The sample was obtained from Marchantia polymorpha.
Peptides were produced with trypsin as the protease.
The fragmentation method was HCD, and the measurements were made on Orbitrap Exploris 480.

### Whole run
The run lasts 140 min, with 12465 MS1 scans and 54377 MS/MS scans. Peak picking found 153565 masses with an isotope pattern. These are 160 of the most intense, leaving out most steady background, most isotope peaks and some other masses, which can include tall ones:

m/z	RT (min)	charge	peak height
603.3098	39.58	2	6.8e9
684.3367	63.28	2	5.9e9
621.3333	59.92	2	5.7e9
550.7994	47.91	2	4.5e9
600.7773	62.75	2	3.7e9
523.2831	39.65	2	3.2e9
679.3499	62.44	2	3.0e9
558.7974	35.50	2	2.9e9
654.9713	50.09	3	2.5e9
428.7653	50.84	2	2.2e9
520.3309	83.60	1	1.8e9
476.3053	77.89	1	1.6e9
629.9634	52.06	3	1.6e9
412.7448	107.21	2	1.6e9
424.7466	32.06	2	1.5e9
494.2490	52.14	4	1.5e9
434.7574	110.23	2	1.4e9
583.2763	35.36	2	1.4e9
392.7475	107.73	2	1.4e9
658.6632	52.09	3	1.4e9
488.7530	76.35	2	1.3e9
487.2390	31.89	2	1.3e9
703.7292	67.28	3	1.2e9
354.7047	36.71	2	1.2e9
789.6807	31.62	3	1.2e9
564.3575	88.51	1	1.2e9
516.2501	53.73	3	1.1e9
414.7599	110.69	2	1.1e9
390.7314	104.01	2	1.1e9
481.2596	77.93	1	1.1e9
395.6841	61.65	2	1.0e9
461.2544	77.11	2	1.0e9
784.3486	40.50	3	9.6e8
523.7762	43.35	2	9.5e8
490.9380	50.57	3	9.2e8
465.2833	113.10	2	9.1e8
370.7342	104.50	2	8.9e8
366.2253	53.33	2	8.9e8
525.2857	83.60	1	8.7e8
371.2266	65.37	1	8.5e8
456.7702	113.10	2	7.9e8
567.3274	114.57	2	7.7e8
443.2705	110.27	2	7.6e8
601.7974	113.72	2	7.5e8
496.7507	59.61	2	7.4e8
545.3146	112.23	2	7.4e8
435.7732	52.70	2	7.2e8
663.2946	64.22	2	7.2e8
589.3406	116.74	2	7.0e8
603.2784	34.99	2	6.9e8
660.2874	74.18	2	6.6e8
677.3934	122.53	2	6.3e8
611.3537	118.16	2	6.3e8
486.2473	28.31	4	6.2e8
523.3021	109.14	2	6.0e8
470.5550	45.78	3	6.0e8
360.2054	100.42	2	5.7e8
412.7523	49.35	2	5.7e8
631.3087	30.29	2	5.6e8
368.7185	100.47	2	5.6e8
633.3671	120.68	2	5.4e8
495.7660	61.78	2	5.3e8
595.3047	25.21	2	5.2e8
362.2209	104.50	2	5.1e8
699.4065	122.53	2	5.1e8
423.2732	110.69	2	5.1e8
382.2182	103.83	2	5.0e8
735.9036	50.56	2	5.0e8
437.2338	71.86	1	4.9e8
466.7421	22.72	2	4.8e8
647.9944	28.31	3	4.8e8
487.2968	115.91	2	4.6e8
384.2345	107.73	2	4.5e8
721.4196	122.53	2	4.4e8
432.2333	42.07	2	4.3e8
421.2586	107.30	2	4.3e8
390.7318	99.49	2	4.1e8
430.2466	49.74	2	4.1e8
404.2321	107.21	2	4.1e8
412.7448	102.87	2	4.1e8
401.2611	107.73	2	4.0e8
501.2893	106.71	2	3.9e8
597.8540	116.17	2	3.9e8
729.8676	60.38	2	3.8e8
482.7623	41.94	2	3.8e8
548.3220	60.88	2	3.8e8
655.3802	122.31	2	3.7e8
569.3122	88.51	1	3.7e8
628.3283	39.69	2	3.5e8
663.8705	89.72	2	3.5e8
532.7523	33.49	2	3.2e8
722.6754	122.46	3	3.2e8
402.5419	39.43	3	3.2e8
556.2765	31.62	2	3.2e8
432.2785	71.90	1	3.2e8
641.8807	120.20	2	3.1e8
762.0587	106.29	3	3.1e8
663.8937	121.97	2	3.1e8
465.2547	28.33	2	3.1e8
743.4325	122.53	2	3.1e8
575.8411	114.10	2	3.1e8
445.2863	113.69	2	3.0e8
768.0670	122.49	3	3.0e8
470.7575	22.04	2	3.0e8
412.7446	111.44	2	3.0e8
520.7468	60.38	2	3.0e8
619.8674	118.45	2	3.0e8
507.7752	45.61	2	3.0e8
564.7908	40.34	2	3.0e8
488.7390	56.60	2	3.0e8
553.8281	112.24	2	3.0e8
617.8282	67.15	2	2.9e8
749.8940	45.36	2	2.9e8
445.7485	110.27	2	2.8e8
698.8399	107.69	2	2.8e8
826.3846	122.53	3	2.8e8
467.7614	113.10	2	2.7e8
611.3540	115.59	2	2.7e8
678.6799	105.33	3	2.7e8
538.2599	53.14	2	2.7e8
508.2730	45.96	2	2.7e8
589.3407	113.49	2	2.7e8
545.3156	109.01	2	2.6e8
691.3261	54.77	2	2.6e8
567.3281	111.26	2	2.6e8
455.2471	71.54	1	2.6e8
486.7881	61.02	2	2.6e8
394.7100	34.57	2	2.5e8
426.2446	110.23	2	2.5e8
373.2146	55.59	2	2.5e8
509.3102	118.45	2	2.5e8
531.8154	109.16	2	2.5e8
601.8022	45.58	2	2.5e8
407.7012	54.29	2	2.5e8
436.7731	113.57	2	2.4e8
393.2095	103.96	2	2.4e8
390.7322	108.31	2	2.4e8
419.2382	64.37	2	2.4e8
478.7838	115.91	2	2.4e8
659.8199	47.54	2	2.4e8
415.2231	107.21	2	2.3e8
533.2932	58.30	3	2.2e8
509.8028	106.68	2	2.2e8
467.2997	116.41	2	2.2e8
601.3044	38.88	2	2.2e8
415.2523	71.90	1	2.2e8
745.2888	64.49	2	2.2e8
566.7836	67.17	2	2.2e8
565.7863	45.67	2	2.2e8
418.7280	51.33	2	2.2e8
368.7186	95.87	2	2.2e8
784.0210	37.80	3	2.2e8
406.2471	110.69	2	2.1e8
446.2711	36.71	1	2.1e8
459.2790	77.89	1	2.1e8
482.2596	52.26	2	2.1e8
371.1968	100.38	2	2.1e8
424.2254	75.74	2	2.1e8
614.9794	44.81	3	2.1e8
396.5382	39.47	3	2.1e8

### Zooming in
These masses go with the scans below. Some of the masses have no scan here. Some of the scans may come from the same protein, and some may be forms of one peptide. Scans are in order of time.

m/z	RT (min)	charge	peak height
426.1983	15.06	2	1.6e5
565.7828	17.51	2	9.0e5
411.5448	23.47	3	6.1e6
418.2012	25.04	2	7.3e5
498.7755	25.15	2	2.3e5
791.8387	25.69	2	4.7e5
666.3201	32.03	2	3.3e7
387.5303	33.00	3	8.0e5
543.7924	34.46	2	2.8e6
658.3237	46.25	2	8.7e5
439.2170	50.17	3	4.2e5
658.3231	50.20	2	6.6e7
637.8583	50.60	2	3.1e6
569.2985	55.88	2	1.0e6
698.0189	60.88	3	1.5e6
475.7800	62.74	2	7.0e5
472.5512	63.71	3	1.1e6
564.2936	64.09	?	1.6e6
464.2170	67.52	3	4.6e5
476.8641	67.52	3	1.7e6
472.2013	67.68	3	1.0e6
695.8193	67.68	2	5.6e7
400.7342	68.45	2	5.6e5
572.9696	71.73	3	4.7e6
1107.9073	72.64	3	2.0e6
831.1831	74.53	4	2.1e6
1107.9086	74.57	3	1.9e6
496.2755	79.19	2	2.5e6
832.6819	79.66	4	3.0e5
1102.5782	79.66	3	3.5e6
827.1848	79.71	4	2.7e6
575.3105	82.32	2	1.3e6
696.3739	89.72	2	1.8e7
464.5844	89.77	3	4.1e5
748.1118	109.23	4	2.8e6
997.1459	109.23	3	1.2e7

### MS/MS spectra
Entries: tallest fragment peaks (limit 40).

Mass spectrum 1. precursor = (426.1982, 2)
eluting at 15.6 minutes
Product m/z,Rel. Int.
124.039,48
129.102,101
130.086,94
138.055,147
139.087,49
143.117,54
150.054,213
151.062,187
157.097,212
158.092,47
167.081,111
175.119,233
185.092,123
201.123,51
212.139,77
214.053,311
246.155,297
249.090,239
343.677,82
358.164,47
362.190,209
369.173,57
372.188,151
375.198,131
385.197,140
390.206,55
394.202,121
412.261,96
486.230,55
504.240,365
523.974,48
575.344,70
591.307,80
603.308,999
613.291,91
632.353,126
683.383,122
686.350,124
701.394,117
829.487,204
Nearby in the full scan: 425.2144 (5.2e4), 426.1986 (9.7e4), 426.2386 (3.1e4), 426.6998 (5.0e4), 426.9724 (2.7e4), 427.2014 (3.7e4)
Identified fragments: 175.119 [y1] | 246.155 [y2] | 375.198 [y3] | 504.240 [y4] | 603.308 [y5] | 249.090 [b2] | 158.092 [y1-NH3] | 486.230 [y4-H2O] | 686.350 [y6-CH4SO] | 185.092 [b2-CH4SO] | 394.202 [precursor-CH4SO(2+)]
Best hit: TM(ox)VEEAR
Certainty: 99%

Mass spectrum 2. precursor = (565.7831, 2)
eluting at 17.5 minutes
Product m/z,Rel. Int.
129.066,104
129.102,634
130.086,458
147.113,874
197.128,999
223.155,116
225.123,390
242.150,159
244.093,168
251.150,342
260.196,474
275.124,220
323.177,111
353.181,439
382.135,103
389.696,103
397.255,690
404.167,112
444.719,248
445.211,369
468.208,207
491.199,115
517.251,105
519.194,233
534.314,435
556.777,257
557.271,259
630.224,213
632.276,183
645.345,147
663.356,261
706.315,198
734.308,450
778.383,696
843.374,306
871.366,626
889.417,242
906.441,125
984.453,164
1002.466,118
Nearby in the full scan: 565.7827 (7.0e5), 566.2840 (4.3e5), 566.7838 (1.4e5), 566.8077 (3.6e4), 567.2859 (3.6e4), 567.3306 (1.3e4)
Identified fragments: 147.113 [y1] | 663.356 [y6] | 778.383 [y7] | 389.696 [y7(2+)] | 906.441 [y8] | 225.123 [b2] | 353.181 [b3] | 468.208 [b4] | 984.453 [b9] | 129.102 [y1-H2O] | 130.086 [y1-NH3] | 645.345 [y6-H2O] | 323.177 [y6-H2O(2+)] | 889.417 [y8-NH3] | 444.719 [y8-H2O(2+)] | 445.211 [y8-NH3(2+)] | 197.128 [a2] | 556.777 [precursor-H2O(2+)] | 557.271 [precursor-NH3(2+)] | 242.150 [int. LQ] | 244.093 [int. QD]
Best hit: (pyro)-QLQDRGMATK
Certainty: 65%

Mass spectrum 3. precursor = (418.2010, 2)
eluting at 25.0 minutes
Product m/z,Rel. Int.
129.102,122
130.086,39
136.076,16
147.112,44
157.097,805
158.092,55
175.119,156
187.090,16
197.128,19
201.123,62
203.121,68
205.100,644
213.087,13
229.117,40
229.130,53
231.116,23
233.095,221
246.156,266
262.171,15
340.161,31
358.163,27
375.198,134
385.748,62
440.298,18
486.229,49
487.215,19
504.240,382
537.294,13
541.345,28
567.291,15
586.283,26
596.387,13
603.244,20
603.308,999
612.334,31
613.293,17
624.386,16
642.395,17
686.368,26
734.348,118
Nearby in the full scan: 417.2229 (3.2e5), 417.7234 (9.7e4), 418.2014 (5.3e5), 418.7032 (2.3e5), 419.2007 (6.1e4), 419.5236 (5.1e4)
Relative to scan 1, the neutral mass is about 15.99 Da lighter. Shared peaks include that scan's y1, y2, y3, y4 and y5. Moved by the same mass: that scan's b2 to 233.095.
Identified fragments: 175.119 [y1] | 246.156 [y2] | 375.198 [y3] | 504.240 [y4] | 603.308 [y5] | 734.348 [y6] | 233.095 [b2] | 158.092 [y1-NH3] | 229.130 [y2-NH3] | 486.229 [y4-H2O] | 487.215 [y4-NH3] | 586.283 [y5-NH3] | 205.100 [a2] | 201.123 [int. VE-CO] | 203.121 [int. MV-CO] | 229.117 [int. VE] | 231.116 [int. MV] | 358.163 [int. VEE]
Best hit: TMVEEAR
Certainty: 99%

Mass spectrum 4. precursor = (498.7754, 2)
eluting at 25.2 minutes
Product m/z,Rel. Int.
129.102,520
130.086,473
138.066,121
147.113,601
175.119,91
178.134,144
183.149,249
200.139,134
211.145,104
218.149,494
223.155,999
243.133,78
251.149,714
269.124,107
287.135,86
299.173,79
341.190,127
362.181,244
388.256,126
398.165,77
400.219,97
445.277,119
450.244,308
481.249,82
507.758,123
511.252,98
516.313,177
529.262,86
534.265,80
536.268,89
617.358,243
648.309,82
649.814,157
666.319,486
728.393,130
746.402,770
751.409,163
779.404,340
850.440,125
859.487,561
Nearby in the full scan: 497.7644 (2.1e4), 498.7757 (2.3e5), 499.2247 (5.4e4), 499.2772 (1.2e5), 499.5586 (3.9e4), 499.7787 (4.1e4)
Identified fragments: 147.113 [y1] | 218.149 [y2] | 388.256 [y4] | 445.277 [y5] | 516.313 [y6] | 617.358 [y7] | 746.402 [y8] | 859.487 [y9] | 251.149 [b2] | 666.319 [b7] | 779.404 [b8] | 850.440 [b9] | 129.102 [y1-H2O] | 130.086 [y1-NH3] | 200.139 [y2-H2O] | 728.393 [y8-H2O] | 362.181 [b3-H2O] | 534.265 [b5-H2O] | 648.309 [b7-H2O] | 223.155 [a2] | 751.409 [a8] | 243.133 [int. LE] | 287.135 [int. TAGG] | 299.173 [int. AGGL]
Best hit: HLETAGGLAK
Certainty: 99%

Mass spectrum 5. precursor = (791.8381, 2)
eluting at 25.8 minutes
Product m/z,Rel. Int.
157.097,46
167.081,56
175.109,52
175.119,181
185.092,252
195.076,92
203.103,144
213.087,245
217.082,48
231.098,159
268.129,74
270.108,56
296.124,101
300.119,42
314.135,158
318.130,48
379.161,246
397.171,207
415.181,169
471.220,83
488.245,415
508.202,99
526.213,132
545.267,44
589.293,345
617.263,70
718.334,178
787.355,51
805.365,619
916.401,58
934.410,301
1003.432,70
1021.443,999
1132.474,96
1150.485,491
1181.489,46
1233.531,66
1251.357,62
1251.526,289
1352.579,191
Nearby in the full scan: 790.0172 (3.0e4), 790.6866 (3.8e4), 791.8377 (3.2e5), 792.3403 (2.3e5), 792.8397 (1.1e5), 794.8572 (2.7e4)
Identified fragments: 175.119 [y1] | 488.245 [y4] | 589.293 [y5] | 718.334 [y6] | 805.365 [y7] | 934.410 [y8] | 1021.443 [y9] | 1150.485 [y10] | 1251.526 [y11] | 1352.579 [y12] | 231.098 [b2] | 471.220 [y4-NH3] | 787.355 [y7-H2O] | 916.401 [y8-H2O] | 1003.432 [y9-H2O] | 1132.474 [y10-H2O] | 1233.531 [y11-H2O] | 617.263 [y11-H2O(2+)] | 213.087 [b2-H2O] | 314.135 [b3-H2O] | 415.181 [b4-H2O] | 203.103 [a2] | 157.097 [int. PS-CO] | 167.081 [int. PS-H2O] | 185.092 [int. PS] | 217.082 [int. ES] | 300.119 [int. TES-H2O] | 318.130 [int. TES]
Best hit: ETTTESESETPSER
Certainty: 99%

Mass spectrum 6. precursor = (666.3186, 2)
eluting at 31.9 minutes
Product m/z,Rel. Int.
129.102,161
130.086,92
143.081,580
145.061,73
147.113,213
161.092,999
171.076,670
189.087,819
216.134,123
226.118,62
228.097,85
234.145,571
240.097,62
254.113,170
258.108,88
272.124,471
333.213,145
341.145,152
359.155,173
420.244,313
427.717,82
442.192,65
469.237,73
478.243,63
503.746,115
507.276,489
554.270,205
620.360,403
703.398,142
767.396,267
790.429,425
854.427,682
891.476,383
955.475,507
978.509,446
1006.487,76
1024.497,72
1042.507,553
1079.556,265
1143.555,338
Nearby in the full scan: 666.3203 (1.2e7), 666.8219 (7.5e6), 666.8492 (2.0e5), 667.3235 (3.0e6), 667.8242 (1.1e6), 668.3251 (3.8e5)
Identified fragments: 147.113 [y1] | 234.145 [y2] | 333.213 [y3] | 420.244 [y4] | 507.276 [y5] | 620.360 [y6] | 767.396 [y7] | 854.427 [y8] | 427.717 [y8(2+)] | 955.475 [y9] | 478.243 [y9(2+)] | 1042.507 [y10] | 1143.555 [y11] | 189.087 [b2] | 129.102 [y1-H2O] | 130.086 [y1-NH3] | 216.134 [y2-H2O] | 703.398 [y7-CH4SO] | 790.429 [y8-CH4SO] | 891.476 [y9-CH4SO] | 469.237 [y9-H2O(2+)] | 978.509 [y10-CH4SO] | 1024.497 [y10-H2O] | 1079.556 [y11-CH4SO] | 171.076 [b2-H2O] | 272.124 [b3-H2O] | 359.155 [b4-H2O] | 161.092 [a2]
Best hit: TSTSTSM(ox)LSSVSK
Certainty: 99%

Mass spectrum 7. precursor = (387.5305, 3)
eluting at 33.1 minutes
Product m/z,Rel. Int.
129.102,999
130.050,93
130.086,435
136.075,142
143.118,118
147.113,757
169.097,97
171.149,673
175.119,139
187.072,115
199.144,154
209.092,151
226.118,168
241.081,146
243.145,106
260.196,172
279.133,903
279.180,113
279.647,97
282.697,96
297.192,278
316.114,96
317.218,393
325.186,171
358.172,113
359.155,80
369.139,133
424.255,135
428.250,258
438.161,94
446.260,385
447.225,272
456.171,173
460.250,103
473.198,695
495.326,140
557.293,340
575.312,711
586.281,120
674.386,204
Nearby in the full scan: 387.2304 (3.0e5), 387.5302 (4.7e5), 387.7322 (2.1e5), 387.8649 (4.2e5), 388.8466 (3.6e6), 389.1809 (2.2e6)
Identified fragments: 147.113 [y1] | 260.196 [y2] | 317.218 [y3] | 446.260 [y4] | 243.145 [b2] | 358.172 [b3] | 473.198 [b4] | 586.281 [b5] | 129.102 [y1-H2O] | 130.086 [y1-NH3] | 428.250 [y4-H2O] | 557.293 [y5-H2O] | 226.118 [b2-NH3] | 456.171 [b4-NH3] | 187.072 [int. EG] | 316.114 [int. EEG] | 359.155 [int. KDD]
Best hit: NKDDIEEGLK
Certainty: 99%

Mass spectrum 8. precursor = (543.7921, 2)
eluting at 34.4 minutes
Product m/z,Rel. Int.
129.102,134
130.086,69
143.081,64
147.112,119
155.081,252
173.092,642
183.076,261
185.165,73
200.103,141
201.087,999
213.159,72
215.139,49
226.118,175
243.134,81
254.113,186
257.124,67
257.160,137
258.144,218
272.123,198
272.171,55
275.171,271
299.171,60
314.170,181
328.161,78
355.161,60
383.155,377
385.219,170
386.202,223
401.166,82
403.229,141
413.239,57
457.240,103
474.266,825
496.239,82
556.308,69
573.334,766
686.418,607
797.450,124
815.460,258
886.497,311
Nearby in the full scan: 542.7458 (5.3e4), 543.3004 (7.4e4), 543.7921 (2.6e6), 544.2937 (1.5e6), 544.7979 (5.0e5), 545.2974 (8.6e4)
Identified fragments: 147.112 [y1] | 275.171 [y2] | 403.229 [y3] | 474.266 [y4] | 573.334 [y5] | 686.418 [y6] | 815.460 [y7] | 886.497 [y8] | 201.087 [b2] | 272.123 [b3] | 401.166 [b4] | 129.102 [y1-H2O] | 130.086 [y1-NH3] | 257.160 [y2-H2O] | 258.144 [y2-NH3] | 385.219 [y3-H2O] | 386.202 [y3-NH3] | 457.240 [y4-NH3] | 556.308 [y5-NH3] | 797.450 [y7-H2O] | 183.076 [b2-H2O] | 254.113 [b3-H2O] | 383.155 [b4-H2O] | 496.239 [b5-H2O] | 173.092 [a2] | 143.081 [int. AA] | 185.165 [int. LV-CO] | 200.103 [int. AQ] | 213.159 [int. LV] | 215.139 [int. EL-CO] | 243.134 [int. EL] | 257.124 [int. QQ] | 299.171 [int. VAQ] | 314.170 [int. AEL] | 328.161 [int. AQQ] | 413.239 [int. AELV]
Best hit: EAAELVAQQK
Certainty: 99%

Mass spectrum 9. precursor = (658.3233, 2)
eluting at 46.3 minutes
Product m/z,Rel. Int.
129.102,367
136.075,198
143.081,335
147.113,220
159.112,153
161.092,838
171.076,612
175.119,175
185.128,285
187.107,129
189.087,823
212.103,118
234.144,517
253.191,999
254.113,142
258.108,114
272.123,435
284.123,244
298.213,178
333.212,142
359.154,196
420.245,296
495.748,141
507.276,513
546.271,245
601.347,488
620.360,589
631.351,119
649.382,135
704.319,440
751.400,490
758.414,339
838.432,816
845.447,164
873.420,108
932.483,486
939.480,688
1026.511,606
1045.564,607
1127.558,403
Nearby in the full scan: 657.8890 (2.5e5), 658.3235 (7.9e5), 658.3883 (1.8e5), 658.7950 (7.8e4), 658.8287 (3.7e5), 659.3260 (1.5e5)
Against scan 6, this peptide measures about 15.99 Da lighter. The peaks in common include scan 6's b2, y1, y2, y3, y4, y5 and y6. Moved by the same mass: scan 6's y7 to 751.400, y8 to 838.432, y9 to 939.480, y10 to 1026.511, y11 to 1127.558.
Identified fragments: 147.113 [y1] | 234.144 [y2] | 333.212 [y3] | 420.245 [y4] | 507.276 [y5] | 620.360 [y6] | 751.400 [y7] | 838.432 [y8] | 939.480 [y9] | 1026.511 [y10] | 1127.558 [y11] | 189.087 [b2] | 129.102 [y1-H2O] | 171.076 [b2-H2O] | 272.123 [b3-H2O] | 359.154 [b4-H2O] | 161.092 [a2] | 159.112 [int. SV-CO] | 187.107 [int. SV]
Best hit: TSTSTSMLSSVSK
Certainty: 99%

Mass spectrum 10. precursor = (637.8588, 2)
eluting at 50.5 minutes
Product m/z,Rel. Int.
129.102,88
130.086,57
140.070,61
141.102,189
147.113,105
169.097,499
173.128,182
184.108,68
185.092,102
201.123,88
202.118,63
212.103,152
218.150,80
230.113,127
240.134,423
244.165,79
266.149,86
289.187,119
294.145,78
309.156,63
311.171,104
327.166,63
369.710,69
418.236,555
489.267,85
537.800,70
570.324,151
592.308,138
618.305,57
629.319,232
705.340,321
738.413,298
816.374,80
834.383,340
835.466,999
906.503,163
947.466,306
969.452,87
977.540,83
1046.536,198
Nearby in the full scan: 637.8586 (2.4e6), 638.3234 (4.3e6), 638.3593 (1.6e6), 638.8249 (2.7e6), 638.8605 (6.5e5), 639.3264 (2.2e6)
Identified fragments: 147.113 [y1] | 244.165 [y2] | 570.324 [y6] | 738.413 [y8] | 369.710 [y8(2+)] | 835.466 [y9] | 418.236 [y9(2+)] | 906.503 [y10] | 977.540 [y11] | 537.800 [y12(2+)] | 201.123 [b2] | 129.102 [y1-H2O] | 130.086 [y1-NH3] | 173.128 [a2] | 141.102 [int. PA-CO] | 169.097 [int. PA] | 212.103 [int. ASA-H2O] | 230.113 [int. ASA] | 240.134 [int. PAA] | 266.149 [int. APP] | 327.166 [int. APAS]
Best hit: SLPAAPPAPASAPK
Certainty: 99%

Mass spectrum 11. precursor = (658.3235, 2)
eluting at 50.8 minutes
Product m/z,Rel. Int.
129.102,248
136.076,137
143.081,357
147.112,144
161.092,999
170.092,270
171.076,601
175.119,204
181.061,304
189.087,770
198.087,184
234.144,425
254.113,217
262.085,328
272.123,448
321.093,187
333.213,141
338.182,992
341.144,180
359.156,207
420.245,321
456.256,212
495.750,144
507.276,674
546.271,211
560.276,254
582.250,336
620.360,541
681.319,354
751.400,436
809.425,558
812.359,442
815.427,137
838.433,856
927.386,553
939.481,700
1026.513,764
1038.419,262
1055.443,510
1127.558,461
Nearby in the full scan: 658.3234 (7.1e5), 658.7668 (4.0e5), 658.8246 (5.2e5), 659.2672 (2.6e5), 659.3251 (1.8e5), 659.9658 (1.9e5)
The same precursor as scan 9, but 5 min later. The peaks in common include that scan's y4, y5, y6, y7, y8, y9, y10 and y11.
Identified fragments: 147.112 [y1] | 234.144 [y2] | 333.213 [y3] | 420.245 [y4] | 507.276 [y5] | 620.360 [y6] | 751.400 [y7] | 838.433 [y8] | 939.481 [y9] | 1026.513 [y10] | 1127.558 [y11] | 189.087 [b2] | 129.102 [y1-H2O] | 171.076 [b2-H2O] | 272.123 [b3-H2O] | 359.156 [b4-H2O] | 161.092 [a2]
Best hit: TSTSTSMLSSVSK
Certainty: 99%

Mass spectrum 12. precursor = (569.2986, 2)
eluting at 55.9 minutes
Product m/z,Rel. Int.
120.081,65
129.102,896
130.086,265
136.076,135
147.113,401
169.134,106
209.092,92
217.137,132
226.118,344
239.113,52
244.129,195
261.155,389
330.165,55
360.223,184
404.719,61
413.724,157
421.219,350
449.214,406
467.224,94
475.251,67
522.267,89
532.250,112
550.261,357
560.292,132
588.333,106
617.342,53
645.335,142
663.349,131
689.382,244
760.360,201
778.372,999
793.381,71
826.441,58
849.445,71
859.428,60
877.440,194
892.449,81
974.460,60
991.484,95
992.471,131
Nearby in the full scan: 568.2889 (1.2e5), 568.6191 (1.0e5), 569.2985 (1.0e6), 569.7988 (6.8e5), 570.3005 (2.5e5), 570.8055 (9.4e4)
Identified fragments: 147.113 [y1] | 261.155 [y2] | 360.223 [y3] | 475.251 [y4] | 588.333 [y5] | 689.382 [y6] | 826.441 [y7] | 413.724 [y7(2+)] | 449.214 [b4] | 550.261 [b5] | 663.349 [b6] | 778.372 [b7] | 877.440 [b8] | 991.484 [b9] | 129.102 [y1-H2O] | 130.086 [y1-NH3] | 244.129 [y2-NH3] | 404.719 [y7-H2O(2+)] | 532.250 [b5-H2O] | 645.335 [b6-H2O] | 760.360 [b7-H2O] | 859.428 [b8-H2O] | 974.460 [b9-NH3] | 421.219 [a4] | 522.267 [a5] | 849.445 [a8] | 560.292 [precursor-H2O(2+)] | 239.113 [int. HT] | 330.165 [int. TLD] | 467.224 [int. HTLD]
Best hit: (pyro)-QSLHTLDVNK
Certainty: 99%

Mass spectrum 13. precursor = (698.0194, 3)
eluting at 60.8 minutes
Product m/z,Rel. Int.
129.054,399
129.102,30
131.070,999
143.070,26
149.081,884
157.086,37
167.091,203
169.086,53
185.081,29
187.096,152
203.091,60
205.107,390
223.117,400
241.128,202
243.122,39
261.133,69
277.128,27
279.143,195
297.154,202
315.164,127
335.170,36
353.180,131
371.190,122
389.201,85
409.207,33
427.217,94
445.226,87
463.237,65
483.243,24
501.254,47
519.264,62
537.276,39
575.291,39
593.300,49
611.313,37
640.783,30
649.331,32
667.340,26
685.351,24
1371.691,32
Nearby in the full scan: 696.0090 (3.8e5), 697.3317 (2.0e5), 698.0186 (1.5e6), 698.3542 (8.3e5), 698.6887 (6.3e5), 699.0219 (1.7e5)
Identified fragments: no ion series assigned
Best hit: no reliable match

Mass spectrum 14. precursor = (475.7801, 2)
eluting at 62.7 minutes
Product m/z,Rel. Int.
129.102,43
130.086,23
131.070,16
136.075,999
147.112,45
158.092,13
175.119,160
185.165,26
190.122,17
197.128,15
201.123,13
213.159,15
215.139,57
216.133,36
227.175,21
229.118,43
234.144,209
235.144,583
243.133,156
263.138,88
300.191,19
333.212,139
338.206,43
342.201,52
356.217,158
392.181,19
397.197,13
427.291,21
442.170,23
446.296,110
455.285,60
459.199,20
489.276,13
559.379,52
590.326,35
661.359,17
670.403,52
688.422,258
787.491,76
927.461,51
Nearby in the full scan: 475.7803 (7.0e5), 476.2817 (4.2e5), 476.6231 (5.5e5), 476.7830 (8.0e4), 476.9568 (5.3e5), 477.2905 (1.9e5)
Identified fragments: 147.112 [y1] | 234.144 [y2] | 333.212 [y3] | 446.296 [y4] | 559.379 [y5] | 688.422 [y6] | 787.491 [y7] | 263.138 [b2] | 392.181 [b3] | 129.102 [y1-H2O] | 130.086 [y1-NH3] | 216.133 [y2-H2O] | 215.139 [y4-NH3(2+)] | 235.144 [a2] | 185.165 [int. LV-CO] | 201.123 [int. VE-CO] | 213.159 [int. LV] | 227.175 [int. IL] | 229.118 [int. VE] | 243.133 [int. EI] | 300.191 [int. LVS] | 338.206 [int. EIL-H2O] | 342.201 [int. VEI] | 356.217 [int. EIL] | 455.285 [int. VEIL] | 136.075 [imm Y]
Best hit: YVEILVSK
Certainty: 99%

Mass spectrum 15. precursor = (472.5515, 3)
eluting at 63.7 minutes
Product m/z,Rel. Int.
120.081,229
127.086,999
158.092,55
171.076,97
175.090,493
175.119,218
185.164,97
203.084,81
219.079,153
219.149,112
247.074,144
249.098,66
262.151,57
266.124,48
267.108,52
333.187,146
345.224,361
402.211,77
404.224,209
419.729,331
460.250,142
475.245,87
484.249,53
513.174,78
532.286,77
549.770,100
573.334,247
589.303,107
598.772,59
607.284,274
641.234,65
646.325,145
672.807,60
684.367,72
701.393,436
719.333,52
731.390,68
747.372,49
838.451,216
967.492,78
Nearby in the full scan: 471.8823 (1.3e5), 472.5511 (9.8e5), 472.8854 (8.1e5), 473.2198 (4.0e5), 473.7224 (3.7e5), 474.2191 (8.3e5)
Identified fragments: 175.119 [y1] | 345.224 [y3] | 460.250 [y4] | 573.334 [y5] | 701.393 [y6] | 838.451 [y7] | 419.729 [y7(2+)] | 967.492 [y8] | 484.249 [y8(2+)] | 549.770 [y9(2+)] | 607.284 [y10(2+)] | 672.807 [y11(2+)] | 203.084 [b2] | 158.092 [y1-NH3] | 684.367 [y6-NH3] | 475.245 [y8-H2O(2+)] | 598.772 [y10-NH3(2+)] | 175.090 [a2] | 219.079 [int. MD-CO] | 247.074 [int. MD] | 249.098 [int. EH-H2O] | 266.124 [int. HQ] | 267.108 [int. EH] | 513.174 [int. DMEH]
Best hit: AMDMEHQIDGLR
Certainty: 99%

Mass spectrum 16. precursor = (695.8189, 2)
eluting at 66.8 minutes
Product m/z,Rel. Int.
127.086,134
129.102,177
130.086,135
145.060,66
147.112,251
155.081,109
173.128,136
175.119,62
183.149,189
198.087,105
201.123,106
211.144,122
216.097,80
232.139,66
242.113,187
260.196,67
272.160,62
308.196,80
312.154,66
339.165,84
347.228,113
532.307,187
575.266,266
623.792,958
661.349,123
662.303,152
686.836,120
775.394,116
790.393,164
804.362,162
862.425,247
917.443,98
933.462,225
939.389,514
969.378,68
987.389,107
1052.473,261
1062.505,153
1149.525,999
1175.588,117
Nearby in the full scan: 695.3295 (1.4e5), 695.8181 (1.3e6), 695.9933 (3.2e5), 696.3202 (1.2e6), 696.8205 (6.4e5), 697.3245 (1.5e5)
Identified fragments: 147.112 [y1] | 260.196 [y2] | 347.228 [y3] | 532.307 [y5] | 661.349 [y6] | 790.393 [y7] | 939.389 [y8] | 1052.473 [y9] | 1149.525 [y10] | 575.266 [y10(2+)] | 623.792 [y11(2+)] | 145.060 [b2] | 242.113 [b3] | 339.165 [b4] | 129.102 [y1-H2O] | 130.086 [y1-NH3] | 127.086 [int. GP-CO] | 155.081 [int. GP] | 173.128 [int. SI-CO] | 183.149 [int. PL-CO] | 198.087 [int. QS-H2O] | 201.123 [int. SI] | 211.144 [int. PL] | 216.097 [int. QS] | 308.196 [int. PPL]
Best hit: SGPPLC(mmts)EEGQSIK
Certainty: 99%

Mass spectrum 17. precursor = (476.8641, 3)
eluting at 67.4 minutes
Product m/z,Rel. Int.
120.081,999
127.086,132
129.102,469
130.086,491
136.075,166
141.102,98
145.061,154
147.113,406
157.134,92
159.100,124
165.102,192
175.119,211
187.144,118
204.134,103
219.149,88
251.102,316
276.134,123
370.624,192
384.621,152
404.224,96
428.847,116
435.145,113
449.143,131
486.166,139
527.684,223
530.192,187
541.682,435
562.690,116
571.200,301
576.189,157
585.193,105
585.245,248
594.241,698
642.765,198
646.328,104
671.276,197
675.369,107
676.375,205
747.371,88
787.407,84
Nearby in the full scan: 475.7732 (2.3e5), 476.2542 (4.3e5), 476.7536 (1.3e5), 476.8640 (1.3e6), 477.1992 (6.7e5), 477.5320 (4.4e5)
Identified fragments: 147.113 [y1] | 594.241 [y10(2+)] | 642.765 [y11(2+)] | 428.847 [y11(3+)] | 671.276 [y12(2+)] | 145.061 [b2] | 129.102 [y1-H2O] | 130.086 [y1-NH3]
Best hit: SGPPLC(mmts)EEGQSIK with a calcium ion in place of two protons (+37.947 Da) (unlocalised)
Certainty: 40%

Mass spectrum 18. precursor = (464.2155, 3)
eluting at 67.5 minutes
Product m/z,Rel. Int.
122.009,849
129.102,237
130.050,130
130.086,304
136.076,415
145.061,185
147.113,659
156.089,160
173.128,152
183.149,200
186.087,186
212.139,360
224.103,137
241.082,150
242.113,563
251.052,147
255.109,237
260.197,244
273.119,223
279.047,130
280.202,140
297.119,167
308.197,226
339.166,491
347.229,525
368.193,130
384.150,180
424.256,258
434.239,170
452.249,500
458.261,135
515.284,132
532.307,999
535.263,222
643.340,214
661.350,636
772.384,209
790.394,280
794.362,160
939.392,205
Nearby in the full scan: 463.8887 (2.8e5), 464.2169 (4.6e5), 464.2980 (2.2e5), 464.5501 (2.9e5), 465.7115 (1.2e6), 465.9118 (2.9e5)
Same neutral mass as scan 16, at another charge. Shared peaks include scan 16's b4, y1, y2, y3, y5, y6, y7 and y8.
Identified fragments: 147.113 [y1] | 260.197 [y2] | 347.229 [y3] | 532.307 [y5] | 661.350 [y6] | 790.394 [y7] | 939.392 [y8] | 145.061 [b2] | 242.113 [b3] | 339.166 [b4] | 452.249 [b5] | 129.102 [y1-H2O] | 130.086 [y1-NH3] | 458.261 [y4-NH3] | 515.284 [y5-NH3] | 643.340 [y6-H2O] | 772.384 [y7-H2O] | 224.103 [b3-H2O] | 434.239 [b5-H2O] | 424.256 [a5] | 186.087 [int. GQ] | 251.052 [int. C(mmts)E-CO] | 255.109 [int. GQS-H2O] | 273.119 [int. GQS] | 279.047 [int. C(mmts)E] | 308.197 [int. PPL]
Best hit: SGPPLC(mmts)EEGQSIK
Certainty: 99%

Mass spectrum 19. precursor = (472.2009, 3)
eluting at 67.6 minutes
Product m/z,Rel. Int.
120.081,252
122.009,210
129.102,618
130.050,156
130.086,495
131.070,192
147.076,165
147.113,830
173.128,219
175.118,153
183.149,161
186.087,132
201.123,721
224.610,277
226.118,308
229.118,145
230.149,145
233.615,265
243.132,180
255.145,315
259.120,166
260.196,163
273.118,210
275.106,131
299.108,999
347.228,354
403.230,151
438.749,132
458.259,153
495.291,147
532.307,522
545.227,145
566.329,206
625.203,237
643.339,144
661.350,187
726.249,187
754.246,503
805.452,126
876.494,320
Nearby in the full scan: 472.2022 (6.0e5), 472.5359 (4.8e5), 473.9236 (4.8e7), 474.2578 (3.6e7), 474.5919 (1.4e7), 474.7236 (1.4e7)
Identified fragments: 147.113 [y1] | 260.196 [y2] | 347.228 [y3] | 532.307 [y5] | 661.350 [y6] | 754.246 [b7] | 129.102 [y1-H2O] | 130.086 [y1-NH3] | 458.259 [y4-NH3] | 643.339 [y6-H2O] | 726.249 [a7] | 273.118 [int. GQS]
Best hit: SGPPLC(mmts)EEGQSIK with an aluminium ion in place of three protons (+23.958 Da); the site is not settled
Certainty: 40%

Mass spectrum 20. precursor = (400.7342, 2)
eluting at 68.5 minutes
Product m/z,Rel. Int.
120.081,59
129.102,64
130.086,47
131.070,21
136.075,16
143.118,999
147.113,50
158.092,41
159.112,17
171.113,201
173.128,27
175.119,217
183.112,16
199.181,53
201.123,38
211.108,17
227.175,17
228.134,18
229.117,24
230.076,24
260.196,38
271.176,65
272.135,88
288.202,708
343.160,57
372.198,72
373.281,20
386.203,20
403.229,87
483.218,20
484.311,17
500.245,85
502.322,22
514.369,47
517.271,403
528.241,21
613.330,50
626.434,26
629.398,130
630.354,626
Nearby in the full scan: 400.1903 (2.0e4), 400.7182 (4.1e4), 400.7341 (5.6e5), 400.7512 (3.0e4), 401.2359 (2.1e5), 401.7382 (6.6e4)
Identified fragments: 175.119 [y1] | 288.202 [y2] | 403.229 [y3] | 517.271 [y4] | 630.354 [y5] | 171.113 [b2] | 158.092 [y1-NH3] | 271.176 [y2-NH3] | 386.203 [y3-NH3] | 500.245 [y4-NH3] | 613.330 [y5-NH3] | 143.118 [a2] | 199.181 [int. LL-CO] | 201.123 [int. DL-CO] | 227.175 [int. LL] | 228.134 [int. LN] | 229.117 [int. DL] | 230.076 [int. ND] | 343.160 [int. LND]
Best hit: GLLNDLR
Certainty: 90%

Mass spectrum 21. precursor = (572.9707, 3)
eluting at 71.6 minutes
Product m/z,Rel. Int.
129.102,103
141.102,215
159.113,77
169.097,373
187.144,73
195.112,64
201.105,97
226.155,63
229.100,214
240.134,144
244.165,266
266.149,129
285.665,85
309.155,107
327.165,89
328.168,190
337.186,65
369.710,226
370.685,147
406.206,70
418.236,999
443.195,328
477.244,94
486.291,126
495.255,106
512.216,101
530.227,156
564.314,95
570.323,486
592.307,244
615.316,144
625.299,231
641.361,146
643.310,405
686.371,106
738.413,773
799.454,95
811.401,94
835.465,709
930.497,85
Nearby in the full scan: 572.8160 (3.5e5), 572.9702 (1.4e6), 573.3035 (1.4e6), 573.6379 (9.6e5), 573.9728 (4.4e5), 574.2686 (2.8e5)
Against scan 10, this peptide measures about 442.19 Da heavier. The peaks in common include scan 10's y2, y6, y8, y8(2+), y9 and y9(2+). Shifted by that mass: scan 10's b2 to 643.310 (b6 here).
Identified fragments: 244.165 [y2] | 570.323 [y6] | 285.665 [y6(2+)] | 641.361 [y7] | 738.413 [y8] | 369.710 [y8(2+)] | 835.465 [y9] | 418.236 [y9(2+)] | 229.100 [b2] | 328.168 [b3] | 443.195 [b4] | 530.227 [b5] | 643.310 [b6] | 811.401 [b8] | 129.102 [y1-H2O] | 226.155 [y2-H2O] | 686.371 [y15-H2O(2+)] | 512.216 [b5-H2O] | 625.299 [b6-H2O] | 201.105 [a2] | 615.316 [a6] | 141.102 [int. PA-CO] | 169.097 [int. PA] | 195.112 [int. PP] | 240.134 [int. PAA] | 266.149 [int. APP] | 327.165 [int. APAS] | 337.186 [int. PAAP] | 495.255 [int. PAPASA]
Best hit: PMVDSLPAAPPAPASAPK
Certainty: 99%

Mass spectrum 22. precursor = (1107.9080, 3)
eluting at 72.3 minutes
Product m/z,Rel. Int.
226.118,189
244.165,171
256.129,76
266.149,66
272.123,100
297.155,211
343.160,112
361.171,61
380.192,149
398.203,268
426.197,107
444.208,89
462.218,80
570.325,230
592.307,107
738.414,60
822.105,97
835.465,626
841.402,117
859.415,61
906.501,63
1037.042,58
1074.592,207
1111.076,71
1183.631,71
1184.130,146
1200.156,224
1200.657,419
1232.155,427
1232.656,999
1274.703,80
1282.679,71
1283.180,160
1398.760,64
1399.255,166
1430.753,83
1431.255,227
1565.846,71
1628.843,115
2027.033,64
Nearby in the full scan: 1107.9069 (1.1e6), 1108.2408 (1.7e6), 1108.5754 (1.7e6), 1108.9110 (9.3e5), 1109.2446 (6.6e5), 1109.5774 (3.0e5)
Against scan 21, this peptide measures about 1604.81 Da heavier. Shared peaks include scan 21's y2, y6, y8 and y9.
Identified fragments: 244.165 [y2] | 570.325 [y6] | 738.414 [y8] | 835.465 [y9] | 906.501 [y10] | 1074.592 [y12] | 1274.703 [y14] | 1037.042 [y21(2+)] | 1183.631 [y24(2+)] | 1232.155 [y25(2+)] | 1282.679 [y26(2+)] | 1430.753 [y29(2+)] | 361.171 [b4] | 462.218 [b5] | 859.415 [b9] | 1200.156 [y25-CH4SO(2+)] | 1398.760 [y29-CH4SO(2+)] | 272.123 [b3-H2O] | 343.160 [b4-H2O] | 444.208 [b5-H2O] | 841.402 [b9-H2O] | 226.118 [int. PQ] | 256.129 [int. PAS] | 266.149 [int. APP] | 297.155 [int. PQA] | 398.203 [int. ATPQ] | 592.307 [int. PQATPP] | 1184.130 [y24(2+)+i] | 1200.657 [y25-CH4SO(2+)+i] | 1232.656 [y25(2+)+i] | 1283.180 [y26(2+)+i] | 1399.255 [y29-CH4SO(2+)+i] | 1431.255 [y29(2+)+i]
Best hit: STTATPQATPPPVPSRPM(ox)VDSLPAAPPAPASAPK
Certainty: 90%

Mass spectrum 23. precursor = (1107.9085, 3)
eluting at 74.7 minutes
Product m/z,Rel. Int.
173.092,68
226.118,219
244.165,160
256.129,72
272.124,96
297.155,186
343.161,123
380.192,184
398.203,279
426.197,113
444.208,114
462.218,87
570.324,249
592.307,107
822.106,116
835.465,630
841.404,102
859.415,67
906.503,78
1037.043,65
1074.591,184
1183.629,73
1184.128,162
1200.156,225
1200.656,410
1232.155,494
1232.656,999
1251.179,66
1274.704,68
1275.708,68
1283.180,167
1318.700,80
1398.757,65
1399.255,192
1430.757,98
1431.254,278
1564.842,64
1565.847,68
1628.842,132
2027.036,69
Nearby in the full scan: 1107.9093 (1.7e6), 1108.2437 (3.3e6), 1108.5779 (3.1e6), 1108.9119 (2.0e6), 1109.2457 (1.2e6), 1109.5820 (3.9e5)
Same precursor as scan 22, but 2 min later. Shared peaks include scan 22's y9, y10, y12, y14, y21(2+), y24(2+), y25(2+) and y29(2+).
Identified fragments: 244.165 [y2] | 570.324 [y6] | 835.465 [y9] | 906.503 [y10] | 1074.591 [y12] | 1274.704 [y14] | 1037.043 [y21(2+)] | 1183.629 [y24(2+)] | 1232.155 [y25(2+)] | 1430.757 [y29(2+)] | 462.218 [b5] | 859.415 [b9] | 1200.156 [y25-CH4SO(2+)] | 1398.757 [y29-CH4SO(2+)] | 272.124 [b3-H2O] | 343.161 [b4-H2O] | 444.208 [b5-H2O] | 841.404 [b9-H2O] | 256.129 [int. PAS] | 297.155 [int. PQA] | 398.203 [int. ATPQ] | 592.307 [int. PQATPP] | 1184.128 [y24(2+)+i] | 1200.656 [y25-CH4SO(2+)+i] | 1232.656 [y25(2+)+i] | 1275.708 [y14+i] | 1399.255 [y29-CH4SO(2+)+i] | 1431.254 [y29(2+)+i]
Best hit: STTATPQATPPPVPSRPM(ox)VDSLPAAPPAPASAPK
Certainty: 90%

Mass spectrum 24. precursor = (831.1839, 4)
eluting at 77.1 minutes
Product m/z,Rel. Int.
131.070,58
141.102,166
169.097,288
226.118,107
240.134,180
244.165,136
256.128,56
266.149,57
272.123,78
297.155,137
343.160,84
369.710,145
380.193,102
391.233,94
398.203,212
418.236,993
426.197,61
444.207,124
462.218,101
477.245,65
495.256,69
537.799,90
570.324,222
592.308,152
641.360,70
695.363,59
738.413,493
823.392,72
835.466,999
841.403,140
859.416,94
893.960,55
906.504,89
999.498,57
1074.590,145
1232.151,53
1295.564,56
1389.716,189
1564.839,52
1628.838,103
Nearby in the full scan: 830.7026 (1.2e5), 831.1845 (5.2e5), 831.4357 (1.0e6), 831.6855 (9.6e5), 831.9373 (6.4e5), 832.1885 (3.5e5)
Same neutral mass as scan 23, in a different charge state, but 2 min later. Shared peaks include that scan's b5, b9, y2, y6, y9, y10, y12 and y25(2+).
Identified fragments: 244.165 [y2] | 570.324 [y6] | 641.360 [y7] | 738.413 [y8] | 369.710 [y8(2+)] | 835.466 [y9] | 418.236 [y9(2+)] | 906.504 [y10] | 1074.590 [y12] | 537.799 [y12(2+)] | 1232.151 [y25(2+)] | 462.218 [b5] | 859.416 [b9] | 272.123 [b3-H2O] | 343.160 [b4-H2O] | 444.207 [b5-H2O] | 841.403 [b9-H2O] | 141.102 [int. PA-CO] | 169.097 [int. PA] | 226.118 [int. PQ] | 240.134 [int. PAA] | 256.128 [int. PAS] | 266.149 [int. APP] | 297.155 [int. PQA] | 391.233 [int. PPPV] | 398.203 [int. ATPQ] | 495.256 [int. PQATP] | 592.308 [int. PQATPP]
Best hit: STTATPQATPPPVPSRPM(ox)VDSLPAAPPAPASAPK
Certainty: 90%

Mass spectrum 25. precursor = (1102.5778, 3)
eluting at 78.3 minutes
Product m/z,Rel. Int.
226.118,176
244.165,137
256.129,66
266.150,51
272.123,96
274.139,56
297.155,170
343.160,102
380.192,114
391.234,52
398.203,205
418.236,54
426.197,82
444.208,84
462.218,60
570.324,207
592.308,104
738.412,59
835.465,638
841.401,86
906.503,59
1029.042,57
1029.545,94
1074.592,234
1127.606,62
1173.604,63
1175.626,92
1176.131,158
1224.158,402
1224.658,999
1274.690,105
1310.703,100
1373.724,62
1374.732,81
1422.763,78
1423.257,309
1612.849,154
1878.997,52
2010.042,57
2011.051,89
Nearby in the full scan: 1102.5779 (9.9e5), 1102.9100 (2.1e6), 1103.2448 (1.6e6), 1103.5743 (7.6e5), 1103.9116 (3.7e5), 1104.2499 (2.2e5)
Relative to scan 22, the neutral mass is about 15.99 Da lighter. Recurring here: that scan's b5, y2, y6, y8, y9, y10 and y12. Moved by the same mass, divided by the ion's charge: scan 22's y21(2+) to 1029.042, y24(2+) to 1175.626, y25(2+) to 1224.158, y29(2+) to 1422.763.
Identified fragments: 244.165 [y2] | 570.324 [y6] | 738.412 [y8] | 835.465 [y9] | 418.236 [y9(2+)] | 906.503 [y10] | 1074.592 [y12] | 1029.042 [y21(2+)] | 1175.626 [y24(2+)] | 1224.158 [y25(2+)] | 1422.763 [y29(2+)] | 462.218 [b5] | 272.123 [b3-H2O] | 343.160 [b4-H2O] | 444.208 [b5-H2O] | 841.401 [b9-H2O] | 226.118 [int. PQ] | 256.129 [int. PAS] | 266.150 [int. APP] | 274.139 [int. TTA] | 297.155 [int. PQA] | 391.234 [int. PPPV] | 398.203 [int. ATPQ] | 592.308 [int. PQATPP] | 1029.545 [y21(2+)+i] | 1176.131 [y24(2+)+i] | 1224.658 [y25(2+)+i]
Best hit: STTATPQATPPPVPSRPMVDSLPAAPPAPASAPK
Certainty: 90%

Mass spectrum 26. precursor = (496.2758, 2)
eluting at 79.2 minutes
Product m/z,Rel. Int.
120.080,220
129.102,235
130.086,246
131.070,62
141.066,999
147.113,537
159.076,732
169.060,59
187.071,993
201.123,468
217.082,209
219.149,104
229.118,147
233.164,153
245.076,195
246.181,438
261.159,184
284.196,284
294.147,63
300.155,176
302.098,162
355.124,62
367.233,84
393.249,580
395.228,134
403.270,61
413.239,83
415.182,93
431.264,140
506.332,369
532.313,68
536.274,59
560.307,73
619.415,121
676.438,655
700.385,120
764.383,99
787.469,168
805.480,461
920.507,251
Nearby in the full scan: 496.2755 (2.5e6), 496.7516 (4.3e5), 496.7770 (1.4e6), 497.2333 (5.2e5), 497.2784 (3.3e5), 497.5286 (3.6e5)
Identified fragments: 147.113 [y1] | 246.181 [y2] | 393.249 [y3] | 506.332 [y4] | 619.415 [y5] | 676.438 [y6] | 805.480 [y7] | 920.507 [y8] | 187.071 [b2] | 129.102 [y1-H2O] | 130.086 [y1-NH3] | 787.469 [y7-H2O] | 169.060 [b2-H2O] | 355.124 [b4-H2O] | 159.076 [a2] | 217.082 [int. DE-CO] | 233.164 [int. LF-CO] | 245.076 [int. DE] | 261.159 [int. LF] | 284.196 [int. GLL] | 300.155 [int. EGL] | 302.098 [int. DEG] | 413.239 [int. EGLL] | 415.182 [int. DEGL] | 431.264 [int. GLLF] | 120.080 [imm F]
Best hit: ADEGLLFVK
Certainty: 99%

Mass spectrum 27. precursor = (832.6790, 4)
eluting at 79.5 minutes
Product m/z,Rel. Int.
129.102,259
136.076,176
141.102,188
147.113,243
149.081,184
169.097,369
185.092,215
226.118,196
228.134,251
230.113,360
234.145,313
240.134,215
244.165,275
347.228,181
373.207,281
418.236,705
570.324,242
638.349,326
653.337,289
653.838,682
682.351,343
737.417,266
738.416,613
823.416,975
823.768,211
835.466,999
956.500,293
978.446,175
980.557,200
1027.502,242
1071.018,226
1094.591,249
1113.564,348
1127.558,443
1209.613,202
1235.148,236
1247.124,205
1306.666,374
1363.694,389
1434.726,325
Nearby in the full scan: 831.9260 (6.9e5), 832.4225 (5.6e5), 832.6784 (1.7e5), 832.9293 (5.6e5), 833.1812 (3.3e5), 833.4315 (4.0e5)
Identified fragments: 147.113 [y1] | 244.165 [y2] | 570.324 [y6] | 738.416 [y8] | 835.466 [y9] | 418.236 [y9(2+)] | 1235.148 [y25(2+)] | 823.768 [y25(3+)] | 1027.502 [b20(2+)] | 1071.018 [b21(2+)] | 1127.558 [b22(2+)] | 1247.124 [b25(2+)] | 129.102 [y1-H2O] | 228.134 [y5-H2O(2+)] | 230.113 [int. ASA] | 240.134 [int. PAA]
Best hit: STTATPQATPPPVPSRPMVDSLPAAPPAPASAPK plus a sodium ion in place of a proton (+21.982 Da), site not determined
Certainty: 40%

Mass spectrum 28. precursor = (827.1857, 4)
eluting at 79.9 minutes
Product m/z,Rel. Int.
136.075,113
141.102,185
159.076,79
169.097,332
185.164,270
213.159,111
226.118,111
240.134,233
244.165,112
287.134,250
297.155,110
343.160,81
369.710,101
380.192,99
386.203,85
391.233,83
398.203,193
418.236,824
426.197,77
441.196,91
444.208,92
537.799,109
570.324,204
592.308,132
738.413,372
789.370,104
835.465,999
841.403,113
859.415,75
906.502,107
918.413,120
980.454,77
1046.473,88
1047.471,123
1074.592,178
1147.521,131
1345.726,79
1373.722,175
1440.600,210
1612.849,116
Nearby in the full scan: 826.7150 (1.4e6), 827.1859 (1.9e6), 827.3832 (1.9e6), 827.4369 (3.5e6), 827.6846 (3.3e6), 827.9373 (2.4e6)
Same neutral mass as scan 25, at another charge, but 2 min later. Recurring here: that scan's y2, y6, y8, y9, y9(2+), y10 and y12.
Identified fragments: 244.165 [y2] | 570.324 [y6] | 738.413 [y8] | 369.710 [y8(2+)] | 835.465 [y9] | 418.236 [y9(2+)] | 906.502 [y10] | 1074.592 [y12] | 537.799 [y12(2+)] | 859.415 [b9] | 343.160 [b4-H2O] | 444.208 [b5-H2O] | 841.403 [b9-H2O] | 141.102 [int. PA-CO] | 159.076 [int. AS] | 169.097 [int. PA] | 226.118 [int. PQ] | 240.134 [int. PAA] | 297.155 [int. PQA] | 391.233 [int. PPPV] | 398.203 [int. ATPQ] | 592.308 [int. PQATPP]
Best hit: STTATPQATPPPVPSRPMVDSLPAAPPAPASAPK
Certainty: 60%

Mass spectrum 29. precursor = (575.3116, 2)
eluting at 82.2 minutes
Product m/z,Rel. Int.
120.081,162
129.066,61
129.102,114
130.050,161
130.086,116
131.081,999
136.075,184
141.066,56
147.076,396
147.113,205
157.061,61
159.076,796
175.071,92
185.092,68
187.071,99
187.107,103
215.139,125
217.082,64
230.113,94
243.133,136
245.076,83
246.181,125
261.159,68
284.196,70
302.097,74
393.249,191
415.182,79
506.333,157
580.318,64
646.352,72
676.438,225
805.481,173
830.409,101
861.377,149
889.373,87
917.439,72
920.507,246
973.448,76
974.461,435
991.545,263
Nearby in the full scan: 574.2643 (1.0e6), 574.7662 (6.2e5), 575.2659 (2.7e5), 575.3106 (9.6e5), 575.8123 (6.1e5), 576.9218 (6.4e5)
Against scan 26, the neutral mass is about 158.07 Da heavier. Recurring here: scan 26's y1, y2, y3, y4, y6, y7 and y8.
Identified fragments: 147.113 [y1] | 246.181 [y2] | 393.249 [y3] | 506.333 [y4] | 676.438 [y6] | 805.481 [y7] | 920.507 [y8] | 991.545 [y9] | 159.076 [b2] | 230.113 [b3] | 129.102 [y1-H2O] | 130.086 [y1-NH3] | 141.066 [b2-H2O] | 131.081 [a2] | 187.071 [int. AD] | 217.082 [int. DE-CO] | 245.076 [int. DE] | 261.159 [int. LF] | 284.196 [int. GLL] | 302.097 [int. DEG] | 415.182 [int. DEGL] | 120.081 [imm F]
Best hit: SAADEGLLFVK
Certainty: 99%

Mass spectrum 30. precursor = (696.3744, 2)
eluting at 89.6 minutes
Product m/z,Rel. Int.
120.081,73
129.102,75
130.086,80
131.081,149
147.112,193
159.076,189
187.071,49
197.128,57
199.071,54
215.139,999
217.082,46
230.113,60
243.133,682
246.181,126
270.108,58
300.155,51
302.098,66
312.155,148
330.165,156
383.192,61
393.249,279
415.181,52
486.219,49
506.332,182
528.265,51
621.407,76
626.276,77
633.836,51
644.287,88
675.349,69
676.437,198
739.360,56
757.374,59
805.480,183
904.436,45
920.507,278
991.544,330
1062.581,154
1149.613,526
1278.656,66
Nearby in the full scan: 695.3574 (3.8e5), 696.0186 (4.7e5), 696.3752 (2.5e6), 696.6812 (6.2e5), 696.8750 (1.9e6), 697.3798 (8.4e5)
Against scan 29, this peptide measures about 242.13 Da heavier. Shared peaks include scan 29's y1, y2, y3, y4, y6, y7, y8 and y9.
Identified fragments: 147.112 [y1] | 246.181 [y2] | 393.249 [y3] | 506.332 [y4] | 676.437 [y6] | 805.480 [y7] | 920.507 [y8] | 991.544 [y9] | 1062.581 [y10] | 1149.613 [y11] | 1278.656 [y12] | 243.133 [b2] | 330.165 [b3] | 129.102 [y1-H2O] | 130.086 [y1-NH3] | 312.155 [b3-H2O] | 383.192 [b4-H2O] | 215.139 [a2] | 131.081 [int. SA-CO] | 159.076 [int. SA] | 187.071 [int. AD] | 199.071 [int. ES-H2O] | 217.082 [int. ES] | 230.113 [int. SAA] | 300.155 [int. EGL] | 302.098 [int. DEG] | 415.181 [int. DEGL] | 120.081 [imm F]
Best hit: LESAADEGLLFVK
Certainty: 99%

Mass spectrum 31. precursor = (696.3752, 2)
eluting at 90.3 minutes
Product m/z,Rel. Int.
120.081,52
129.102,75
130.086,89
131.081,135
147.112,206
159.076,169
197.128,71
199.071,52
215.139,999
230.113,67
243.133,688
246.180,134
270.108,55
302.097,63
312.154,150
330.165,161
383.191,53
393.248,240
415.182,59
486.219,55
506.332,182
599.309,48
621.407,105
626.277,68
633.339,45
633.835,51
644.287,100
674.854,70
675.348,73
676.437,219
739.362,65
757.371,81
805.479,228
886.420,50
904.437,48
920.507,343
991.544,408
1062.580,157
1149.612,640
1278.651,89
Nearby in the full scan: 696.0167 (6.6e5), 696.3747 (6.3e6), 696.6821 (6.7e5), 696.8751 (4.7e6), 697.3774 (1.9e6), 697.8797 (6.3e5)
Same precursor as scan 30. Recurring here: that scan's y4, y6, y7, y8, y9, y10, y11 and y12.
Identified fragments: 147.112 [y1] | 246.180 [y2] | 393.248 [y3] | 506.332 [y4] | 676.437 [y6] | 805.479 [y7] | 920.507 [y8] | 991.544 [y9] | 1062.580 [y10] | 1149.612 [y11] | 1278.651 [y12] | 243.133 [b2] | 330.165 [b3] | 886.420 [b9] | 129.102 [y1-H2O] | 130.086 [y1-NH3] | 312.154 [b3-H2O] | 383.191 [b4-H2O] | 215.139 [a2] | 131.081 [int. SA-CO] | 159.076 [int. SA] | 230.113 [int. SAA] | 302.097 [int. DEG] | 415.182 [int. DEGL] | 120.081 [imm F]
Best hit: LESAADEGLLFVK
Certainty: 99%

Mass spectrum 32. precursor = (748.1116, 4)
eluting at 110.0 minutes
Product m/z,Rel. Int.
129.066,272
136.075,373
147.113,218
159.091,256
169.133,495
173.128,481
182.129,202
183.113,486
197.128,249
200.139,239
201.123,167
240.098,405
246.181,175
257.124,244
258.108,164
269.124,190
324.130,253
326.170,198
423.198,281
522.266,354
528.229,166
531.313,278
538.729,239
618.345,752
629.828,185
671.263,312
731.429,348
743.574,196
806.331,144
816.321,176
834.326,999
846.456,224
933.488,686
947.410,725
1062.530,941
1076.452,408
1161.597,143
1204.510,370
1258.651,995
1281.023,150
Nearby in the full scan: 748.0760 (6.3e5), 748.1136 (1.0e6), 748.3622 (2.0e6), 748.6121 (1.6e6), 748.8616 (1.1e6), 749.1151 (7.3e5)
Identified fragments: 147.113 [y1] | 246.181 [y2] | 173.128 [y3(2+)] | 531.313 [y5] | 618.345 [y6] | 731.429 [y7] | 846.456 [y8] | 933.488 [y9] | 1062.530 [y10] | 1161.597 [y11] | 1258.651 [y12] | 629.828 [y12(2+)] | 324.130 [b3] | 423.198 [b4] | 522.266 [b5] | 671.263 [b6] | 834.326 [b7] | 947.410 [b8] | 1076.452 [b9] | 538.729 [b9(2+)] | 1204.510 [b10] | 816.321 [b7-H2O] | 806.331 [a7] | 169.133 [int. PV-CO] | 183.113 [int. IS-H2O] | 197.128 [int. PV] | 201.123 [int. IS] | 240.098 [int. EQ-H2O] | 257.124 [int. QQ] | 258.108 [int. EQ] | 326.170 [int. PVE] | 528.229 [int. PVESD] | 136.075 [imm Y]
Best hit: EGHVVC(mmts)YLEQLGTQQPVESDISGEVVK
Certainty: 98%

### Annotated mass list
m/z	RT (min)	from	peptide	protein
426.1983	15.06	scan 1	TM(ox)VEEAR	Stomatal closure-related actin-binding protein 1 (A0A176WCP6)
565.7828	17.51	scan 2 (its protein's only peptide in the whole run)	(pyro)-QLQDRGMATK (uncertain)	Kinesin motor domain-containing protein (A0A176WS84), if the peptide is right (rests on one peptide)
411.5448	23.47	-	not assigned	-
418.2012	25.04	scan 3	TMVEEAR	Stomatal closure-related actin-binding protein 1 (A0A176WCP6)
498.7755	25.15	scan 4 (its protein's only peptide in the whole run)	HLETAGGLAK	Gamma-soluble NSF attachment protein (A0A176W0X5) (rests on one peptide)
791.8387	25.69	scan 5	ETTTESESETPSER	AB hydrolase-1 domain-containing protein (A0A176VIV9)
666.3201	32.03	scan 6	TSTSTSM(ox)LSSVSK	Lipoyl-binding domain-containing protein (A0A176W7L6)
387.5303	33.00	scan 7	NKDDIEEGLK	Stomatal closure-related actin-binding protein 1 (A0A176WCP6)
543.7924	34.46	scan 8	EAAELVAQQK	Stomatal closure-related actin-binding protein 1 (A0A176WCP6)
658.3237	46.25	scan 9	TSTSTSMLSSVSK	Lipoyl-binding domain-containing protein (A0A176W7L6)
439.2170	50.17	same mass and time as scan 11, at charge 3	TSTSTSMLSSVSK	Lipoyl-binding domain-containing protein (A0A176W7L6)
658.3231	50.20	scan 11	TSTSTSMLSSVSK	Lipoyl-binding domain-containing protein (A0A176W7L6)
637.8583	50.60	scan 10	SLPAAPPAPASAPK	Lipoyl-binding domain-containing protein (A0A176W7L6)
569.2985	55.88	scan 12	(pyro)-QSLHTLDVNK	Stomatal closure-related actin-binding protein 1 (A0A176WCP6)
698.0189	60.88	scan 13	not assigned	-
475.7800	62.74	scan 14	YVEILVSK	Stomatal closure-related actin-binding protein 1 (A0A176WCP6)
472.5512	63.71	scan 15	AMDMEHQIDGLR	Stomatal closure-related actin-binding protein 1 (A0A176WCP6)
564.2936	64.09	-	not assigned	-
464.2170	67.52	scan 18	SGPPLC(mmts)EEGQSIK	Lipoyl-binding domain-containing protein (A0A176W7L6)
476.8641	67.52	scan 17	SGPPLC(mmts)EEGQSIK plus a calcium ion in place of two protons (+37.947 Da), site not determined (only a guess)	Lipoyl-binding domain-containing protein (A0A176W7L6), if the peptide is right
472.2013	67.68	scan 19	SGPPLC(mmts)EEGQSIK with an aluminium ion in place of three protons (+23.958 Da) (unlocalised) (only a guess)	Lipoyl-binding domain-containing protein (A0A176W7L6), if the peptide is right
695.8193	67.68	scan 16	SGPPLC(mmts)EEGQSIK	Lipoyl-binding domain-containing protein (A0A176W7L6)
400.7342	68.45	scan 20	GLLNDLR	Stomatal closure-related actin-binding protein 1 (A0A176WCP6)
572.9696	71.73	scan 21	PMVDSLPAAPPAPASAPK	Lipoyl-binding domain-containing protein (A0A176W7L6)
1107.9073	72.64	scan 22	STTATPQATPPPVPSRPM(ox)VDSLPAAPPAPASAPK	Lipoyl-binding domain-containing protein (A0A176W7L6)
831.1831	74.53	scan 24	STTATPQATPPPVPSRPM(ox)VDSLPAAPPAPASAPK	Lipoyl-binding domain-containing protein (A0A176W7L6)
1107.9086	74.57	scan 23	STTATPQATPPPVPSRPM(ox)VDSLPAAPPAPASAPK	Lipoyl-binding domain-containing protein (A0A176W7L6)
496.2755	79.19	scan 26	ADEGLLFVK	Lipoyl-binding domain-containing protein (A0A176W7L6)
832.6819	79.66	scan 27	STTATPQATPPPVPSRPMVDSLPAAPPAPASAPK, carrying a sodium ion in place of a proton (+21.982 Da) at an undetermined site (only a guess)	Lipoyl-binding domain-containing protein (A0A176W7L6), if the peptide is right
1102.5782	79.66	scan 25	STTATPQATPPPVPSRPMVDSLPAAPPAPASAPK	Lipoyl-binding domain-containing protein (A0A176W7L6)
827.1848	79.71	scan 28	STTATPQATPPPVPSRPMVDSLPAAPPAPASAPK (uncertain)	Lipoyl-binding domain-containing protein (A0A176W7L6), if the peptide is right
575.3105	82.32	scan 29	SAADEGLLFVK	Lipoyl-binding domain-containing protein (A0A176W7L6)
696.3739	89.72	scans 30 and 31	LESAADEGLLFVK	Lipoyl-binding domain-containing protein (A0A176W7L6)
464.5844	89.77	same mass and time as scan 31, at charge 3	LESAADEGLLFVK	Lipoyl-binding domain-containing protein (A0A176W7L6)
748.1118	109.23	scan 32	EGHVVC(mmts)YLEQLGTQQPVESDISGEVVK	Lipoyl-binding domain-containing protein (A0A176W7L6)
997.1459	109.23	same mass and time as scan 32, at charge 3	EGHVVC(mmts)YLEQLGTQQPVESDISGEVVK	Lipoyl-binding domain-containing protein (A0A176W7L6)

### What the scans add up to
- Scans 1, 3, 7, 8, 12, 14, 15 and 20: 7 peptides of Stomatal closure-related actin-binding protein 1 (AXG93_402s1170, A0A176WCP6). These scans cover residues 43-52, 104-110, 117-126, 165-171, 229-240, 365-372 and 392-401 of its 487 residues.
- Scans 6, 9, 10, 11, 16, 18, 21, 22, 23, 24, 25, 26, 29, 30, 31 and 32: 9 peptides of Lipoyl-binding domain-containing protein (AXG93_1335s1120, A0A176W7L6). These scans cover residues 149-195, 204-216 and 233-272 of its 301 residues. Scans 17, 19, 27 and 28 may belong here too.